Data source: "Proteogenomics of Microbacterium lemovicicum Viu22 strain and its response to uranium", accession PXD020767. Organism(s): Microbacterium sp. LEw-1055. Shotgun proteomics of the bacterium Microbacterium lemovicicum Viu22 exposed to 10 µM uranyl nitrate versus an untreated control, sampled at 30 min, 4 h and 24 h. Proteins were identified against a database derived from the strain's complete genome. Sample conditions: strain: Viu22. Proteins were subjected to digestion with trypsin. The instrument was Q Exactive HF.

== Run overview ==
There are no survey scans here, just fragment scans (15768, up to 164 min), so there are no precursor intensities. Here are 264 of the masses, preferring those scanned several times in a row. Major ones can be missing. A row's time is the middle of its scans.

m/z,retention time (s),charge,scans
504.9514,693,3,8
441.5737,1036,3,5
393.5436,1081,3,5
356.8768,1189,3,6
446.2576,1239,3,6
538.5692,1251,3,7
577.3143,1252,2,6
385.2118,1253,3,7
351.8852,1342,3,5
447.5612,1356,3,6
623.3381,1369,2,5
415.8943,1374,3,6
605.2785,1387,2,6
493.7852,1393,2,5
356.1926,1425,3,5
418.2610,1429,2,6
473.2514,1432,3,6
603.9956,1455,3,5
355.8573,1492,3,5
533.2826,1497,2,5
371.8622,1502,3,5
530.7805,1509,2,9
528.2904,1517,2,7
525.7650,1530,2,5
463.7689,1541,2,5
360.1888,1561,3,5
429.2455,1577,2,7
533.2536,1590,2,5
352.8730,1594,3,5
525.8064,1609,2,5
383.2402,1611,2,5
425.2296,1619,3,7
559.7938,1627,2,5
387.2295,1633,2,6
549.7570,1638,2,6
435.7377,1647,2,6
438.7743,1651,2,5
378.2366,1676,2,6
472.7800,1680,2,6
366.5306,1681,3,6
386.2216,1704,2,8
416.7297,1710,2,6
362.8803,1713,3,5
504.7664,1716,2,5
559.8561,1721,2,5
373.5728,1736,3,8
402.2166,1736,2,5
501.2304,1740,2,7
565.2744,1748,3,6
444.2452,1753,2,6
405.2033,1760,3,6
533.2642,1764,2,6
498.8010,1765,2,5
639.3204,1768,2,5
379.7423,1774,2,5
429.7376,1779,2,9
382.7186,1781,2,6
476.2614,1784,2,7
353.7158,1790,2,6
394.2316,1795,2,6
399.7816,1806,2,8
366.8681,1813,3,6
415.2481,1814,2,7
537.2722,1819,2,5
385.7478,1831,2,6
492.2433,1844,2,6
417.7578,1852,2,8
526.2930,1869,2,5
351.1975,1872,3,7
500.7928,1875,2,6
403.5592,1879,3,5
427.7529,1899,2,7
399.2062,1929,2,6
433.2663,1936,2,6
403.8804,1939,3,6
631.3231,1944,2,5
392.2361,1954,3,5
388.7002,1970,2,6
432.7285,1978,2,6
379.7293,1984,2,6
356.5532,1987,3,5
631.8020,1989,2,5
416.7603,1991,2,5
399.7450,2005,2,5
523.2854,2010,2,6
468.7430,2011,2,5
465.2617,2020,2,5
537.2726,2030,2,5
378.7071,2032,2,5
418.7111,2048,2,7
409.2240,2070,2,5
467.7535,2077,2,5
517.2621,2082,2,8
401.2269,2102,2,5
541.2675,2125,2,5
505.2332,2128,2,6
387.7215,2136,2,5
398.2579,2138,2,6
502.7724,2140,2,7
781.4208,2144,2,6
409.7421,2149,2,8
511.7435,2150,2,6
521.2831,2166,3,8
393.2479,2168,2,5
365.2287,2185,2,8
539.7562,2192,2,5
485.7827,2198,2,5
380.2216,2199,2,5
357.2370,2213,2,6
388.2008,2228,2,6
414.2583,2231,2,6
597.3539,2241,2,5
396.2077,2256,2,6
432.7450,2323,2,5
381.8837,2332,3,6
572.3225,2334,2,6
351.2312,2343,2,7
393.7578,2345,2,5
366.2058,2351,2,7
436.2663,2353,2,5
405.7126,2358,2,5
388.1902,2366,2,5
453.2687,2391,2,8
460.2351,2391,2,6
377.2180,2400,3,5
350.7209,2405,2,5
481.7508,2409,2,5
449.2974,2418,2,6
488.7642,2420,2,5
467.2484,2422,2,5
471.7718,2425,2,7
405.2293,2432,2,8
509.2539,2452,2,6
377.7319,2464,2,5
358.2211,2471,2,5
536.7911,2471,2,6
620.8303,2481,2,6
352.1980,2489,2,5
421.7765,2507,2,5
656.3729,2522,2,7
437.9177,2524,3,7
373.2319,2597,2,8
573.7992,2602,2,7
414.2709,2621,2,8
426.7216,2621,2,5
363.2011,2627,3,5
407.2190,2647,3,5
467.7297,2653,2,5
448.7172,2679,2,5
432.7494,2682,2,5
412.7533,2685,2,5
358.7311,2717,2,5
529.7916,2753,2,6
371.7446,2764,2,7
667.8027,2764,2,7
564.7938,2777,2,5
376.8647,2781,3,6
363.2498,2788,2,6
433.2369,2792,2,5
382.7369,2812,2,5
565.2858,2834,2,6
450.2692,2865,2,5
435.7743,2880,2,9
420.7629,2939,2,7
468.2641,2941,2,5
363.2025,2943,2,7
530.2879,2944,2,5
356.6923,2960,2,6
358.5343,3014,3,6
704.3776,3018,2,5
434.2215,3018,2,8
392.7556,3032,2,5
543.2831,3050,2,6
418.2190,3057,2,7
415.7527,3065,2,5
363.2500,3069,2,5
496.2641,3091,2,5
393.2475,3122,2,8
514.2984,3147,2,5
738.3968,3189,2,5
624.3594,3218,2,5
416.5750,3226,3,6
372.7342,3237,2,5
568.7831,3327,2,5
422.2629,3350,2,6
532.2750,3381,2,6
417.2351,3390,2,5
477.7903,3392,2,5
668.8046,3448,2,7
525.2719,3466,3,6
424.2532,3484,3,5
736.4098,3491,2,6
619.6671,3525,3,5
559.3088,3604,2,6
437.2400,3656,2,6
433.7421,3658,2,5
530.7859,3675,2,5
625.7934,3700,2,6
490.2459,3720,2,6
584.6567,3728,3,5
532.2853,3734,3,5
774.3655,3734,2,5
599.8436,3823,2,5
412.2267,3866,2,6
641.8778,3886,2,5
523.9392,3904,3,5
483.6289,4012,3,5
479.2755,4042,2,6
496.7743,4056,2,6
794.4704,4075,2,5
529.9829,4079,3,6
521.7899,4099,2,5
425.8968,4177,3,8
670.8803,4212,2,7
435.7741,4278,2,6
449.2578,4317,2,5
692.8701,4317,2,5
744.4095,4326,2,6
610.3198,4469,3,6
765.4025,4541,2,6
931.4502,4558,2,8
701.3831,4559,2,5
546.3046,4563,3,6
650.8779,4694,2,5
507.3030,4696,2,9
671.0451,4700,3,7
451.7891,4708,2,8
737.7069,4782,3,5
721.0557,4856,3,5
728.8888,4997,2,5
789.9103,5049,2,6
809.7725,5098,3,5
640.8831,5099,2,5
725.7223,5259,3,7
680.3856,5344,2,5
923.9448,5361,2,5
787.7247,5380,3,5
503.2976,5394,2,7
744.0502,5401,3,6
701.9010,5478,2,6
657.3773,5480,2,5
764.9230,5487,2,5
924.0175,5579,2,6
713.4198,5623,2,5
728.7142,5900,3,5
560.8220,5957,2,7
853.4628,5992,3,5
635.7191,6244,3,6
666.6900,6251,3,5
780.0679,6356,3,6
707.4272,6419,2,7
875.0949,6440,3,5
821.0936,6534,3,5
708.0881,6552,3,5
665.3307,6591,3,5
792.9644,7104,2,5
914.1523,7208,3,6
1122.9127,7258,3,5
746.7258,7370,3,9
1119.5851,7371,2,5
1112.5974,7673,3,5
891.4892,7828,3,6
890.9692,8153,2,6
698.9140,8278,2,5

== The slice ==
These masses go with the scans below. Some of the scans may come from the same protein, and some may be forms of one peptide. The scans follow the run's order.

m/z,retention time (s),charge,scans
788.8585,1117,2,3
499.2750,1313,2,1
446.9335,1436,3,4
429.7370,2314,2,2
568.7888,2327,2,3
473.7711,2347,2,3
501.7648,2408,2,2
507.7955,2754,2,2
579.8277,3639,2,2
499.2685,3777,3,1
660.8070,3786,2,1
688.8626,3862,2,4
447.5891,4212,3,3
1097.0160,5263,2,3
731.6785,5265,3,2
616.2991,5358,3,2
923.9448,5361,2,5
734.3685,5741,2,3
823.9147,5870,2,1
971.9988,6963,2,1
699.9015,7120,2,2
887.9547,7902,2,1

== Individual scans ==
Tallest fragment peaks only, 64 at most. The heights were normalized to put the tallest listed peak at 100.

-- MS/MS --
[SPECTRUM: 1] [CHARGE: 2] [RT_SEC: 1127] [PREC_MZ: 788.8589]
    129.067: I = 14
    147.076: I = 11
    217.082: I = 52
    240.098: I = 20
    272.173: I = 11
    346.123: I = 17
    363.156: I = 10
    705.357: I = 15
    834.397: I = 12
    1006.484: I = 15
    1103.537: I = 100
Peaks accounted for: {"b2": 217.08, "y2": 272.17, "b3": 346.12, "y7": 705.36, "y8": 834.40, "y10": 1006.48, "y11": 1103.54}
Suggested sequence: TDEQPTAESSSTAPR - 99%

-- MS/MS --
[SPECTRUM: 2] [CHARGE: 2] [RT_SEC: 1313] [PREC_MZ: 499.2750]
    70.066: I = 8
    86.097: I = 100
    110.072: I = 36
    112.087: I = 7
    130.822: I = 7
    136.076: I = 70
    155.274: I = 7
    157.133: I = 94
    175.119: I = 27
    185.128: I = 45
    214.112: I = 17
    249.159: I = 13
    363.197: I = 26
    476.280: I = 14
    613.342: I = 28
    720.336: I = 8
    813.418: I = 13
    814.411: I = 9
Peaks accounted for: {"imm L/I": 86.10, "imm H": 110.07, "imm R-NH3": 112.09, "a2": 157.13, "y1": 175.12, "b2": 185.13, "y3": 363.20, "y4": 476.28, "y5": 613.34, "y7": 813.42}
Suggested sequence: ALAEHLSTR - 99%

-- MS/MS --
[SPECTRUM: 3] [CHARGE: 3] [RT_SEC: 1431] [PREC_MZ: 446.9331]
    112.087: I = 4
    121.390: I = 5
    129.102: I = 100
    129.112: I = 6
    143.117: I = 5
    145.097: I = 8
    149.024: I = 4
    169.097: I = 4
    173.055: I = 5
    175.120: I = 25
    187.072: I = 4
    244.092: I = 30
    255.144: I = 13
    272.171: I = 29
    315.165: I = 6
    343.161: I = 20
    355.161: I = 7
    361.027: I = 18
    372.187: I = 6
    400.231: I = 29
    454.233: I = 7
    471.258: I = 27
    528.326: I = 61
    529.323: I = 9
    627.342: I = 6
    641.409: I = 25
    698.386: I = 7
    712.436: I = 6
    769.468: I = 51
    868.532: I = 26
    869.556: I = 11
Peaks accounted for: {"imm R-NH3": 112.09, "imm R": 129.11, "b2-NH3": 169.10, "int(GD)": 173.06, "y1": 175.12, "int(DA)": 187.07, "int(GDA)": 244.09, "y2-NH3": 255.14, "y2": 272.17, "int(GDAV)": 343.16, "b4-NH3": 355.16, "b4": 372.19, "y3": 400.23, "b5-NH3": 454.23, "b5": 471.26, "y4": 528.33, "b7": 627.34, "y5": 641.41, "b8": 698.39, "y6": 712.44, "y7": 769.47, "y8": 868.53}
Suggested sequence: KGDAVVGAIKQPR - 99%
Source protein: a variant or close relative of Transcription termination factor Rho (rho, A0A4Y4B8I8, Microbacterium maritypicum)

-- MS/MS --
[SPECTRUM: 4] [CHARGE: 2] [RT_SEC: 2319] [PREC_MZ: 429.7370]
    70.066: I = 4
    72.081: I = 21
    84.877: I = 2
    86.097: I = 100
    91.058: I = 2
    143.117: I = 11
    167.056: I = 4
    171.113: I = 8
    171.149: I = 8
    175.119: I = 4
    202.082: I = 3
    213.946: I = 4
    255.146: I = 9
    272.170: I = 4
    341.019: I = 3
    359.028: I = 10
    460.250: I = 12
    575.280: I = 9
Peaks accounted for: {"imm P": 70.07, "imm L/I": 86.10, "a2": 143.12, "b2": 171.11, "y1": 175.12, "y2-NH3": 255.15, "y2": 272.17, "y4": 460.25, "y5": 575.28}
Suggested sequence: LGLDSTPR - 90%

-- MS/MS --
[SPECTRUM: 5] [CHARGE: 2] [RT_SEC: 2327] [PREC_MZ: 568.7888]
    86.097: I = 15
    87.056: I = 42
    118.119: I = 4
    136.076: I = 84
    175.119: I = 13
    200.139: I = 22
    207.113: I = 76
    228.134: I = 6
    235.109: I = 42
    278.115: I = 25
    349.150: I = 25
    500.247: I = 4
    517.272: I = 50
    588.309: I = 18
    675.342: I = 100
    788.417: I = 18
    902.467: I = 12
Peaks accounted for: {"imm L/I": 86.10, "imm N": 87.06, "imm Y": 136.08, "y1": 175.12, "int(NL-CO)": 200.14, "a2": 207.11, "int(NL)": 228.13, "b2": 235.11, "int(YN)": 278.12, "b3": 349.15, "y5-NH3": 500.25, "y5": 517.27, "y6": 588.31, "y7": 675.34, "y8": 788.42, "y9": 902.47}
Suggested sequence: AYNLSAPTSGR - 50% or AYNISAPTSGR - 50%
Mass alone cannot separate the I and L versions.
Source protein: a variant or close relative of Transcription termination factor Rho (rho, A0A4Y4B8I8, Microbacterium maritypicum)

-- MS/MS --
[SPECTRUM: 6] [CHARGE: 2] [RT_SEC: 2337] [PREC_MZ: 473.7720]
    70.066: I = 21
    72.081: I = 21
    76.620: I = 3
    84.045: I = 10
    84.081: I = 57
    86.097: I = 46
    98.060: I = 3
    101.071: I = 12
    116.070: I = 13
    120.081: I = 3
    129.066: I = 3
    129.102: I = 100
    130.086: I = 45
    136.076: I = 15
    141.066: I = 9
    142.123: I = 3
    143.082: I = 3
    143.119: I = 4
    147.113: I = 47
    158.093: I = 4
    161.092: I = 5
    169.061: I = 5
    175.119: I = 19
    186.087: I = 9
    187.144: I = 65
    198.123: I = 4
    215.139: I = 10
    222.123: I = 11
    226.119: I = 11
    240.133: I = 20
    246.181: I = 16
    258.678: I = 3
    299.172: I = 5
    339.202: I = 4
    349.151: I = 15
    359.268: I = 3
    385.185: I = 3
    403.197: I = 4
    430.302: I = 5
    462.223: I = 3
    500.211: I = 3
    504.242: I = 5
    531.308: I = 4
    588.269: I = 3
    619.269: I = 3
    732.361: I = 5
Peaks accounted for: {"imm V": 72.08, "a1": 84.05, "imm K-NH3": 84.08, "imm L/I": 86.10, "imm Q": 101.07, "y1-H2O": 129.10, "y1-NH3": 130.09, "imm Y": 136.08, "y1": 147.11, "b2-H2O": 222.12, "b2": 240.13, "y2": 246.18, "int(NAL)": 299.17, "int(YNA)": 349.15, "y3": 359.27, "b3-H2O": 385.19, "b3": 403.20, "y4": 430.30, "b4-NH3": 500.21}
Suggested sequence: (-17.03)-QKYNALVK - 75% or (-17.03)-QKYNAIVK - 20%
Mass alone cannot separate the I and L versions.
Source protein: Transcription termination factor Rho (rho, A0A4Y4B8I8, Microbacterium maritypicum)

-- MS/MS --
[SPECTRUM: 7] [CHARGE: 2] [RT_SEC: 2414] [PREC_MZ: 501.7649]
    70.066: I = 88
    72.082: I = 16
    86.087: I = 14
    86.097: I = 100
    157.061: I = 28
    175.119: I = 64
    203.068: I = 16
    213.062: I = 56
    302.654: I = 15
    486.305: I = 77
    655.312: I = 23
Peaks accounted for: {"imm P": 70.07, "imm L/I": 86.10, "y1": 175.12, "b2": 203.07, "y4": 486.31}
Suggested sequence: SDSGGLPITR - 70%

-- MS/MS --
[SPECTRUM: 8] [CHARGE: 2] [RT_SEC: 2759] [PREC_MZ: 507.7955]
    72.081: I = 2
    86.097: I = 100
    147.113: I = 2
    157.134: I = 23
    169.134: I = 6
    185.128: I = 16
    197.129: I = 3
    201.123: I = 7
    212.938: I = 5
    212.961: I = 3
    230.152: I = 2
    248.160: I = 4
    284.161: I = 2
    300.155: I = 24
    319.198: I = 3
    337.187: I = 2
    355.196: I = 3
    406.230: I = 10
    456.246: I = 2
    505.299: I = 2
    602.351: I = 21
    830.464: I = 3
Peaks accounted for: {"imm V": 72.08, "imm L/I": 86.10, "y1": 147.11, "a2": 157.13, "int(PV-CO)": 169.13, "b2": 185.13, "int(PV)": 197.13, "y2-H2O": 230.15, "y2": 248.16, "int(PVS)": 284.16, "b3": 300.16, "y3": 319.20, "int(PVSA)": 355.20, "y4": 406.23, "int(PVSAT)": 456.25, "y5": 505.30, "y6": 602.35, "y8": 830.46}
Suggested sequence: IADIPVSATK - 99%

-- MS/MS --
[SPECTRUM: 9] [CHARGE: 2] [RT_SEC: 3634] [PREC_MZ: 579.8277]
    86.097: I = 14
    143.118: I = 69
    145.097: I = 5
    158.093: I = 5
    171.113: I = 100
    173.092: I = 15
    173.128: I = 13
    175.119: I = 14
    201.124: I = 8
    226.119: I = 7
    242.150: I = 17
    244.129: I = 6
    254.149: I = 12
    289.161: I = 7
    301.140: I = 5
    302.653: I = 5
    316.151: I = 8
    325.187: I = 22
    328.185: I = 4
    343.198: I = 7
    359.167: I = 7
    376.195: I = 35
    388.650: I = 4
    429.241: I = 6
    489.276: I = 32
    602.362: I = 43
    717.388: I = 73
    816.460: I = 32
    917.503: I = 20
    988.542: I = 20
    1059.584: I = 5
Peaks accounted for: {"imm L/I": 86.10, "a2": 143.12, "int(AT-CO)": 145.10, "y1-NH3": 158.09, "b2": 171.11, "int(AT)": 173.09, "int(TV-CO)": 173.13, "y1": 175.12, "int(TV)": 201.12, "int(AAT-H2O)": 226.12, "b3": 242.15, "int(AAT)": 244.13, "y3": 289.16, "int(TVD)": 316.15, "b4-H2O": 325.19, "int(VDL)": 328.19, "b4": 343.20, "y4-NH3": 359.17, "y4": 376.20, "y5": 489.28, "y6": 602.36, "y7": 717.39, "y8": 816.46, "y9": 917.50, "y10": 988.54, "y11": 1059.58}
Suggested sequence: VAATVDLISGGR - 99%

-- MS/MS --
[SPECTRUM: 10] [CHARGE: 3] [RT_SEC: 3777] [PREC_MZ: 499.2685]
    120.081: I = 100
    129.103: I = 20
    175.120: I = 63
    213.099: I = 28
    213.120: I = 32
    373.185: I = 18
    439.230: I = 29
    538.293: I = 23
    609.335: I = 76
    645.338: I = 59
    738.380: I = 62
Peaks accounted for: {"imm F": 120.08, "y1": 175.12, "int(GPAF)": 373.19, "y3": 439.23, "y4": 538.29, "y5": 609.34, "b7": 645.34, "y6": 738.38}
Suggested sequence: SGKGPAFIEAVTYR - 90%

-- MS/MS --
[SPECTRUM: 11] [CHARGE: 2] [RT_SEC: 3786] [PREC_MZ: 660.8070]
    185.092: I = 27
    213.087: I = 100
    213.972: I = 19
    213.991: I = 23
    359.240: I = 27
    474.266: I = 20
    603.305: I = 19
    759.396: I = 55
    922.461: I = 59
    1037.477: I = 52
Peaks accounted for: {"int(DP-CO)": 185.09, "int(DP)": 213.09, "y3": 359.24, "y4": 474.27, "y5": 603.31, "y7": 759.40, "y8": 922.46, "y9": 1037.48}
Suggested sequence: ADPDYGVEDLAR - 99%

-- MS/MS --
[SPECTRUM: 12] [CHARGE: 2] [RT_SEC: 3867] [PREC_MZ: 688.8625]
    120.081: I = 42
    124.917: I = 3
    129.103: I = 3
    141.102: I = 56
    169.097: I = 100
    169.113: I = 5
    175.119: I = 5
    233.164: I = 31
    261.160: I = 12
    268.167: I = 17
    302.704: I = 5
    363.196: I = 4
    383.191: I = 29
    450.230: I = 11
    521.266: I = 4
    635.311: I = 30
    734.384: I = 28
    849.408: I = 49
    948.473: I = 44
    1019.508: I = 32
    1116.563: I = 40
Peaks accounted for: {"imm F": 120.08, "int(PA-CO)": 141.10, "int(PA)": 169.10, "y1": 175.12, "a2": 233.16, "b2": 261.16, "int(PAV)": 268.17, "y3": 363.20, "int(PAVD)": 383.19, "y4": 450.23, "y5": 521.27, "y6": 635.31, "y7": 734.38, "y8": 849.41, "y9": 948.47, "y10": 1019.51, "y11": 1116.56}
Suggested sequence: IFPAVDVNASSTR - 99%
Source protein: Transcription termination factor Rho (rho, A0A4Y4B8I8, Microbacterium maritypicum)

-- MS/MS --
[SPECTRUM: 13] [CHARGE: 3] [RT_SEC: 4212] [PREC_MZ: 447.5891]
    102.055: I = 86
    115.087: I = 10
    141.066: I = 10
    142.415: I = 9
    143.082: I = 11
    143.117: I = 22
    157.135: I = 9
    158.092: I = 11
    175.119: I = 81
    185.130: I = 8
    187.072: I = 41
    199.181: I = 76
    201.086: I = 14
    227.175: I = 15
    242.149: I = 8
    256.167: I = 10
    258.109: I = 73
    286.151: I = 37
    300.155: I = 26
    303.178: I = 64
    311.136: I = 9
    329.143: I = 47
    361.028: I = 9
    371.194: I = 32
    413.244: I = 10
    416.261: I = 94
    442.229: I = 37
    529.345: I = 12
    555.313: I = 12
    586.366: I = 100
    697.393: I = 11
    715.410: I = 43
Peaks accounted for: {"imm E": 102.06, "int(AA-CO)": 115.09, "int(AA)": 143.08, "int(IA-CO)": 157.14, "y1-NH3": 158.09, "y1": 175.12, "int(IA)": 185.13, "int(AD)": 187.07, "a2": 199.18, "int(AE)": 201.09, "b2": 227.18, "int(IQ)": 242.15, "int(ADA)": 258.11, "y2-NH3": 286.15, "int(IAD)": 300.16, "y2": 303.18, "int(ADAA)": 329.14, "int(IADA)": 371.19, "y3": 416.26, "y4": 529.35, "b6": 555.31, "y5": 586.37, "y6-H2O": 697.39, "y6": 715.41}
Suggested sequence: IIADAAAEGLIQR - 99%
Source protein: Small ribosomal subunit protein uS2 (rpsB, A0A147EVH8, Microbacterium testaceum)

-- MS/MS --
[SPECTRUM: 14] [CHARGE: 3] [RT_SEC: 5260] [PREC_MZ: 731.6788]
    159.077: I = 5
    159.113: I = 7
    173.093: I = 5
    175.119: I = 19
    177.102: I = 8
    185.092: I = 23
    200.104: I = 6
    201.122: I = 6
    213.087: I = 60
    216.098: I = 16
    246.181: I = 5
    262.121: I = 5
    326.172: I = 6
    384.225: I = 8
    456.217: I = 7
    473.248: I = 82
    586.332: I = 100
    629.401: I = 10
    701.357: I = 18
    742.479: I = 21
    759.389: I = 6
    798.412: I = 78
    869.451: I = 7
Peaks accounted for: {"b2": 159.08, "int(TA)": 173.09, "y1": 175.12, "int(PS)": 185.09, "int(PD)": 213.09, "b3": 216.10, "int(FN)": 262.12, "int(PDL)": 326.17, "y4-NH3": 456.22, "y4": 473.25, "y5": 586.33, "y6": 701.36, "y7": 798.41, "y8": 869.45}
Suggested sequence: SAGFNTALGDEGGFAPDLPSNR - 90%

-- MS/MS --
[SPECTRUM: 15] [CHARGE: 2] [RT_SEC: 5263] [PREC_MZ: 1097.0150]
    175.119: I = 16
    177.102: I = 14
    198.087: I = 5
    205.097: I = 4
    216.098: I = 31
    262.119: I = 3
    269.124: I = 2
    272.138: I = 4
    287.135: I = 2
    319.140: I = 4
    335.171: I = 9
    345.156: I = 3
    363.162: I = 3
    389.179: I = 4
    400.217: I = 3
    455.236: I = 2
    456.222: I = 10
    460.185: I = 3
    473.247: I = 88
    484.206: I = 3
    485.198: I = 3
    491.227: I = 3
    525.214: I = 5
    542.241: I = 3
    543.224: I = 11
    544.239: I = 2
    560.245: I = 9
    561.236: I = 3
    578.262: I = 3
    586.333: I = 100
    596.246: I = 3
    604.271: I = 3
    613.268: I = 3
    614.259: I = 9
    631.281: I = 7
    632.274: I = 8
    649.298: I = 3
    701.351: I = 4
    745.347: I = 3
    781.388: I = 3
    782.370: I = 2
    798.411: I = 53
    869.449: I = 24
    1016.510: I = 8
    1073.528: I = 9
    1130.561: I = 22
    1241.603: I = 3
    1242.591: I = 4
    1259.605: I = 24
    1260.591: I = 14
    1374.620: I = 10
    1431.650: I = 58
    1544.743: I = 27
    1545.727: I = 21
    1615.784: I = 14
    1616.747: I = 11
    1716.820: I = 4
Same neutral mass as scan 14, at another charge and at about the same time. Shared peaks include scan 14's b3, y1, y4, y5, y6, y7 and y8.
Peaks accounted for: {"y1": 175.12, "int(GF-CO)": 177.10, "b3-H2O": 198.09, "int(GF)": 205.10, "b3": 216.10, "int(FN)": 262.12, "int(NTA-H2O)": 269.12, "y2-NH3": 272.14, "int(NTA)": 287.14, "int(GFN)": 319.14, "a4": 335.17, "b4-H2O": 345.16, "b4": 363.16, "int(NTAL)": 400.22, "y4-H2O": 455.24, "y4-NH3": 456.22, "b5-NH3": 460.19, "y4": 473.25, "b6-H2O": 560.25, "b6-NH3": 561.24, "b6": 578.26, "y5": 586.33, "b7-H2O": 631.28, "b7-NH3": 632.27, "b7": 649.30, "y6": 701.35, "b8-NH3": 745.35, "y7-NH3": 781.39, "y7": 798.41, "y8": 869.45, "y9": 1016.51, "y10": 1073.53, "y11": 1130.56, "y12-H2O": 1241.60, "y12-NH3": 1242.59, "y12": 1259.61, "y13": 1374.62, "y14": 1431.65, "y15": 1544.74, "y16": 1615.78, "y17": 1716.82}
Suggested sequence: SAGFNTALGDEGGFAPDLPSNR - 99%

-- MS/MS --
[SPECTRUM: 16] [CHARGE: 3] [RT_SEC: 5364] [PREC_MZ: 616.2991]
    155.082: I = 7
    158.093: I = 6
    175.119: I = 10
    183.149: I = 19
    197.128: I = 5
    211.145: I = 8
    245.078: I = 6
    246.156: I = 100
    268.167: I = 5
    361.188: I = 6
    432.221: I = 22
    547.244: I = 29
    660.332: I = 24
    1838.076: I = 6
Peaks accounted for: {"int(GP)": 155.08, "y1-NH3": 158.09, "y1": 175.12, "int(PL-CO)": 183.15, "int(PL)": 211.15, "int(DE)": 245.08, "y2": 246.16, "b3": 268.17, "y3": 361.19, "y4": 432.22, "y5": 547.24, "y6": 660.33}
Suggested sequence: LGPLFDEANTELDADAR - 90%

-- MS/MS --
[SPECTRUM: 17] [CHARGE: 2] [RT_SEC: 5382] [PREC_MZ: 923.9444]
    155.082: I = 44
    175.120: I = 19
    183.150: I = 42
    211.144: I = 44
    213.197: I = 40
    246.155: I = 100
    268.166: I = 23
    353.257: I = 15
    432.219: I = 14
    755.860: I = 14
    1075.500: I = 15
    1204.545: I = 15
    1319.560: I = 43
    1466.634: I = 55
The same neutral mass as scan 16, in a different charge state and at about the same time. The peaks in common include scan 16's b3, y1, y2 and y4.
Peaks accounted for: {"int(GP)": 155.08, "y1": 175.12, "int(PL-CO)": 183.15, "int(PL)": 211.14, "y2": 246.16, "b3": 268.17, "y4": 432.22, "y10": 1075.50, "y11": 1204.55, "y12": 1319.56, "y13": 1466.63}
Suggested sequence: LGPLFDEANTELDADAR - 99%

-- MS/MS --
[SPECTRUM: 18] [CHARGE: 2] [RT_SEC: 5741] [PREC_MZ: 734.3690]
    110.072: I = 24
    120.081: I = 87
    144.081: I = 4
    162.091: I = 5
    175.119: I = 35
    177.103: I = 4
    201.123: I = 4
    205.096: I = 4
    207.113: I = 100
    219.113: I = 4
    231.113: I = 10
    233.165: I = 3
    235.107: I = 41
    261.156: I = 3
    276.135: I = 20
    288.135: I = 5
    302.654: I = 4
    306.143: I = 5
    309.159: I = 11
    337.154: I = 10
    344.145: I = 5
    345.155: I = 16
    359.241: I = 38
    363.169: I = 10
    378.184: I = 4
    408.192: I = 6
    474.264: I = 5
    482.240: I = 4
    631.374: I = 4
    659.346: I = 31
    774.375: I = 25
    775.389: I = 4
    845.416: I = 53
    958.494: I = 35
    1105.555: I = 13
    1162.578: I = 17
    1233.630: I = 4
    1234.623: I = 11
Peaks accounted for: {"imm F": 120.08, "y1": 175.12, "int(GF-CO)": 177.10, "int(GF)": 205.10, "a2": 207.11, "int(FA)": 219.11, "b2": 235.11, "int(FAG)": 276.14, "b3-H2O": 288.14, "b3": 306.14, "b4-H2O": 345.16, "y3": 359.24, "b4": 363.17, "y4": 474.26, "y6": 659.35, "y7": 774.38, "y8": 845.42, "y9": 958.49, "y10": 1105.56, "y11": 1162.58, "y12": 1233.63}
Suggested sequence: SFAGFLADNADALR - 90%

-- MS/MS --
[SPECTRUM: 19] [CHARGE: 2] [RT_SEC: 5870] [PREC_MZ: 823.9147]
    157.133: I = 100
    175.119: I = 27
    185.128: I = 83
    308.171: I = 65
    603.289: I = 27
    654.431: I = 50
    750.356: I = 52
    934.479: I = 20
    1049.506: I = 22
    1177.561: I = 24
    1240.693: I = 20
Peaks accounted for: {"a2": 157.13, "y1": 175.12, "b2": 185.13, "y5": 603.29, "y6": 750.36, "y8": 934.48, "y9": 1049.51, "y11": 1177.56}
Suggested sequence: ALVDAGADAIFPEAMR - 90%
Source protein: Methylisocitrate lyase (prpB, A0A4Y3QP70, Microbacterium testaceum)

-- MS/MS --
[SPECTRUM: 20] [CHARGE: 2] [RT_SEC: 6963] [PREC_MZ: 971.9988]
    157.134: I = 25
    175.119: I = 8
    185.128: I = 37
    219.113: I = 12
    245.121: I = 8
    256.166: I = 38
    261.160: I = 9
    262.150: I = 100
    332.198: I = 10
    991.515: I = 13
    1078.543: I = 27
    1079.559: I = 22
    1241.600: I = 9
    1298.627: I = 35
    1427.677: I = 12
Peaks accounted for: {"a2": 157.13, "y1": 175.12, "b2": 185.13, "int(AF)": 219.11, "y2-NH3": 245.12, "b3": 256.17, "int(FL)": 261.16, "y2": 262.15, "int(LAF)": 332.20, "y9": 991.52, "y10": 1078.54, "y11": 1241.60, "y12": 1298.63, "y13": 1427.68}
Suggested sequence: ALAFLEGYSGPTFVIDSR - 99%

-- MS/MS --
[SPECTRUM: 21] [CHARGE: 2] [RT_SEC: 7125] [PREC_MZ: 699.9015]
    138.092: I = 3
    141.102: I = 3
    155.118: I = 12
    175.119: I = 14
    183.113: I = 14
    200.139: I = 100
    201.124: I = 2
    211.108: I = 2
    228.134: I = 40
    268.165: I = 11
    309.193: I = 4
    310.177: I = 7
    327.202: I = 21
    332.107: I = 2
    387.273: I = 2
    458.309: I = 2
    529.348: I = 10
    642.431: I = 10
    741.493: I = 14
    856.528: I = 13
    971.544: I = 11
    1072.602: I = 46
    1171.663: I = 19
Peaks accounted for: {"y1": 175.12, "int(VT-H2O)": 183.11, "a2": 200.14, "int(VT)": 201.12, "b2-NH3": 211.11, "b2": 228.13, "b3-H2O": 309.19, "b3-NH3": 310.18, "b3": 327.20, "int(TDD)": 332.11, "y3": 387.27, "y4": 458.31, "y5": 529.35, "y6": 642.43, "y7": 741.49, "y8": 856.53, "y9": 971.54, "y10": 1072.60, "y11": 1171.66}
Suggested sequence: NLVTDDVLAALVR - 99%

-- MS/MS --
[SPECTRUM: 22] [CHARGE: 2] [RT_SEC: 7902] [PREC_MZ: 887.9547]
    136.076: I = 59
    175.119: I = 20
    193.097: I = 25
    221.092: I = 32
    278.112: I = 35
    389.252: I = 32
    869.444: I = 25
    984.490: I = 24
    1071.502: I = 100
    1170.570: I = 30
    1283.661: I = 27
Peaks accounted for: {"imm Y": 136.08, "y1": 175.12, "a2": 193.10, "b2": 221.09, "b3": 278.11, "y3": 389.25, "y7": 869.44, "y8": 984.49, "y9": 1071.50, "y10": 1170.57, "y11": 1283.66}
Suggested sequence: GYGLTLVSDAFFDTLR - 99%

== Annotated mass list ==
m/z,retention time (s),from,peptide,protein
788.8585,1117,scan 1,TDEQPTAESSSTAPR,-
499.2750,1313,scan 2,ALAEHLSTR,-
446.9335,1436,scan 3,KGDAVVGAIKQPR,a variant or close relative of rho
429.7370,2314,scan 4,LGLDSTPR,-
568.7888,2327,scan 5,AYNLSAPTSGR (I or L uncertain),a variant or close relative of rho
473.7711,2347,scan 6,(-17.03)-QKYNALVK (I or L uncertain),rho
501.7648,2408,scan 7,SDSGGLPITR (uncertain),-
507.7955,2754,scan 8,IADIPVSATK,-
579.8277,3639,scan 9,VAATVDLISGGR,-
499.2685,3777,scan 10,SGKGPAFIEAVTYR,-
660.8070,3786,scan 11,ADPDYGVEDLAR,-
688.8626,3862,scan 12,IFPAVDVNASSTR,rho
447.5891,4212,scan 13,IIADAAAEGLIQR,rpsB
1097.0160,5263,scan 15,SAGFNTALGDEGGFAPDLPSNR,-
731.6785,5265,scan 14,SAGFNTALGDEGGFAPDLPSNR,-
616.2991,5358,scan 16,LGPLFDEANTELDADAR,-
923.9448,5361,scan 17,LGPLFDEANTELDADAR,-
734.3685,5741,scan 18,SFAGFLADNADALR,-
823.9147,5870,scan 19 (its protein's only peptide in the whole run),ALVDAGADAIFPEAMR,prpB (rests on one peptide)
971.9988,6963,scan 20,ALAFLEGYSGPTFVIDSR,-
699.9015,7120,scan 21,NLVTDDVLAALVR,-
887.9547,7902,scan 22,GYGLTLVSDAFFDTLR,-

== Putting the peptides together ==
- Scans 3, 5, 6 and 12: 4 peptides of Transcription termination factor Rho (rho, A0A4Y4B8I8, Microbacterium maritypicum) or of its close relatives.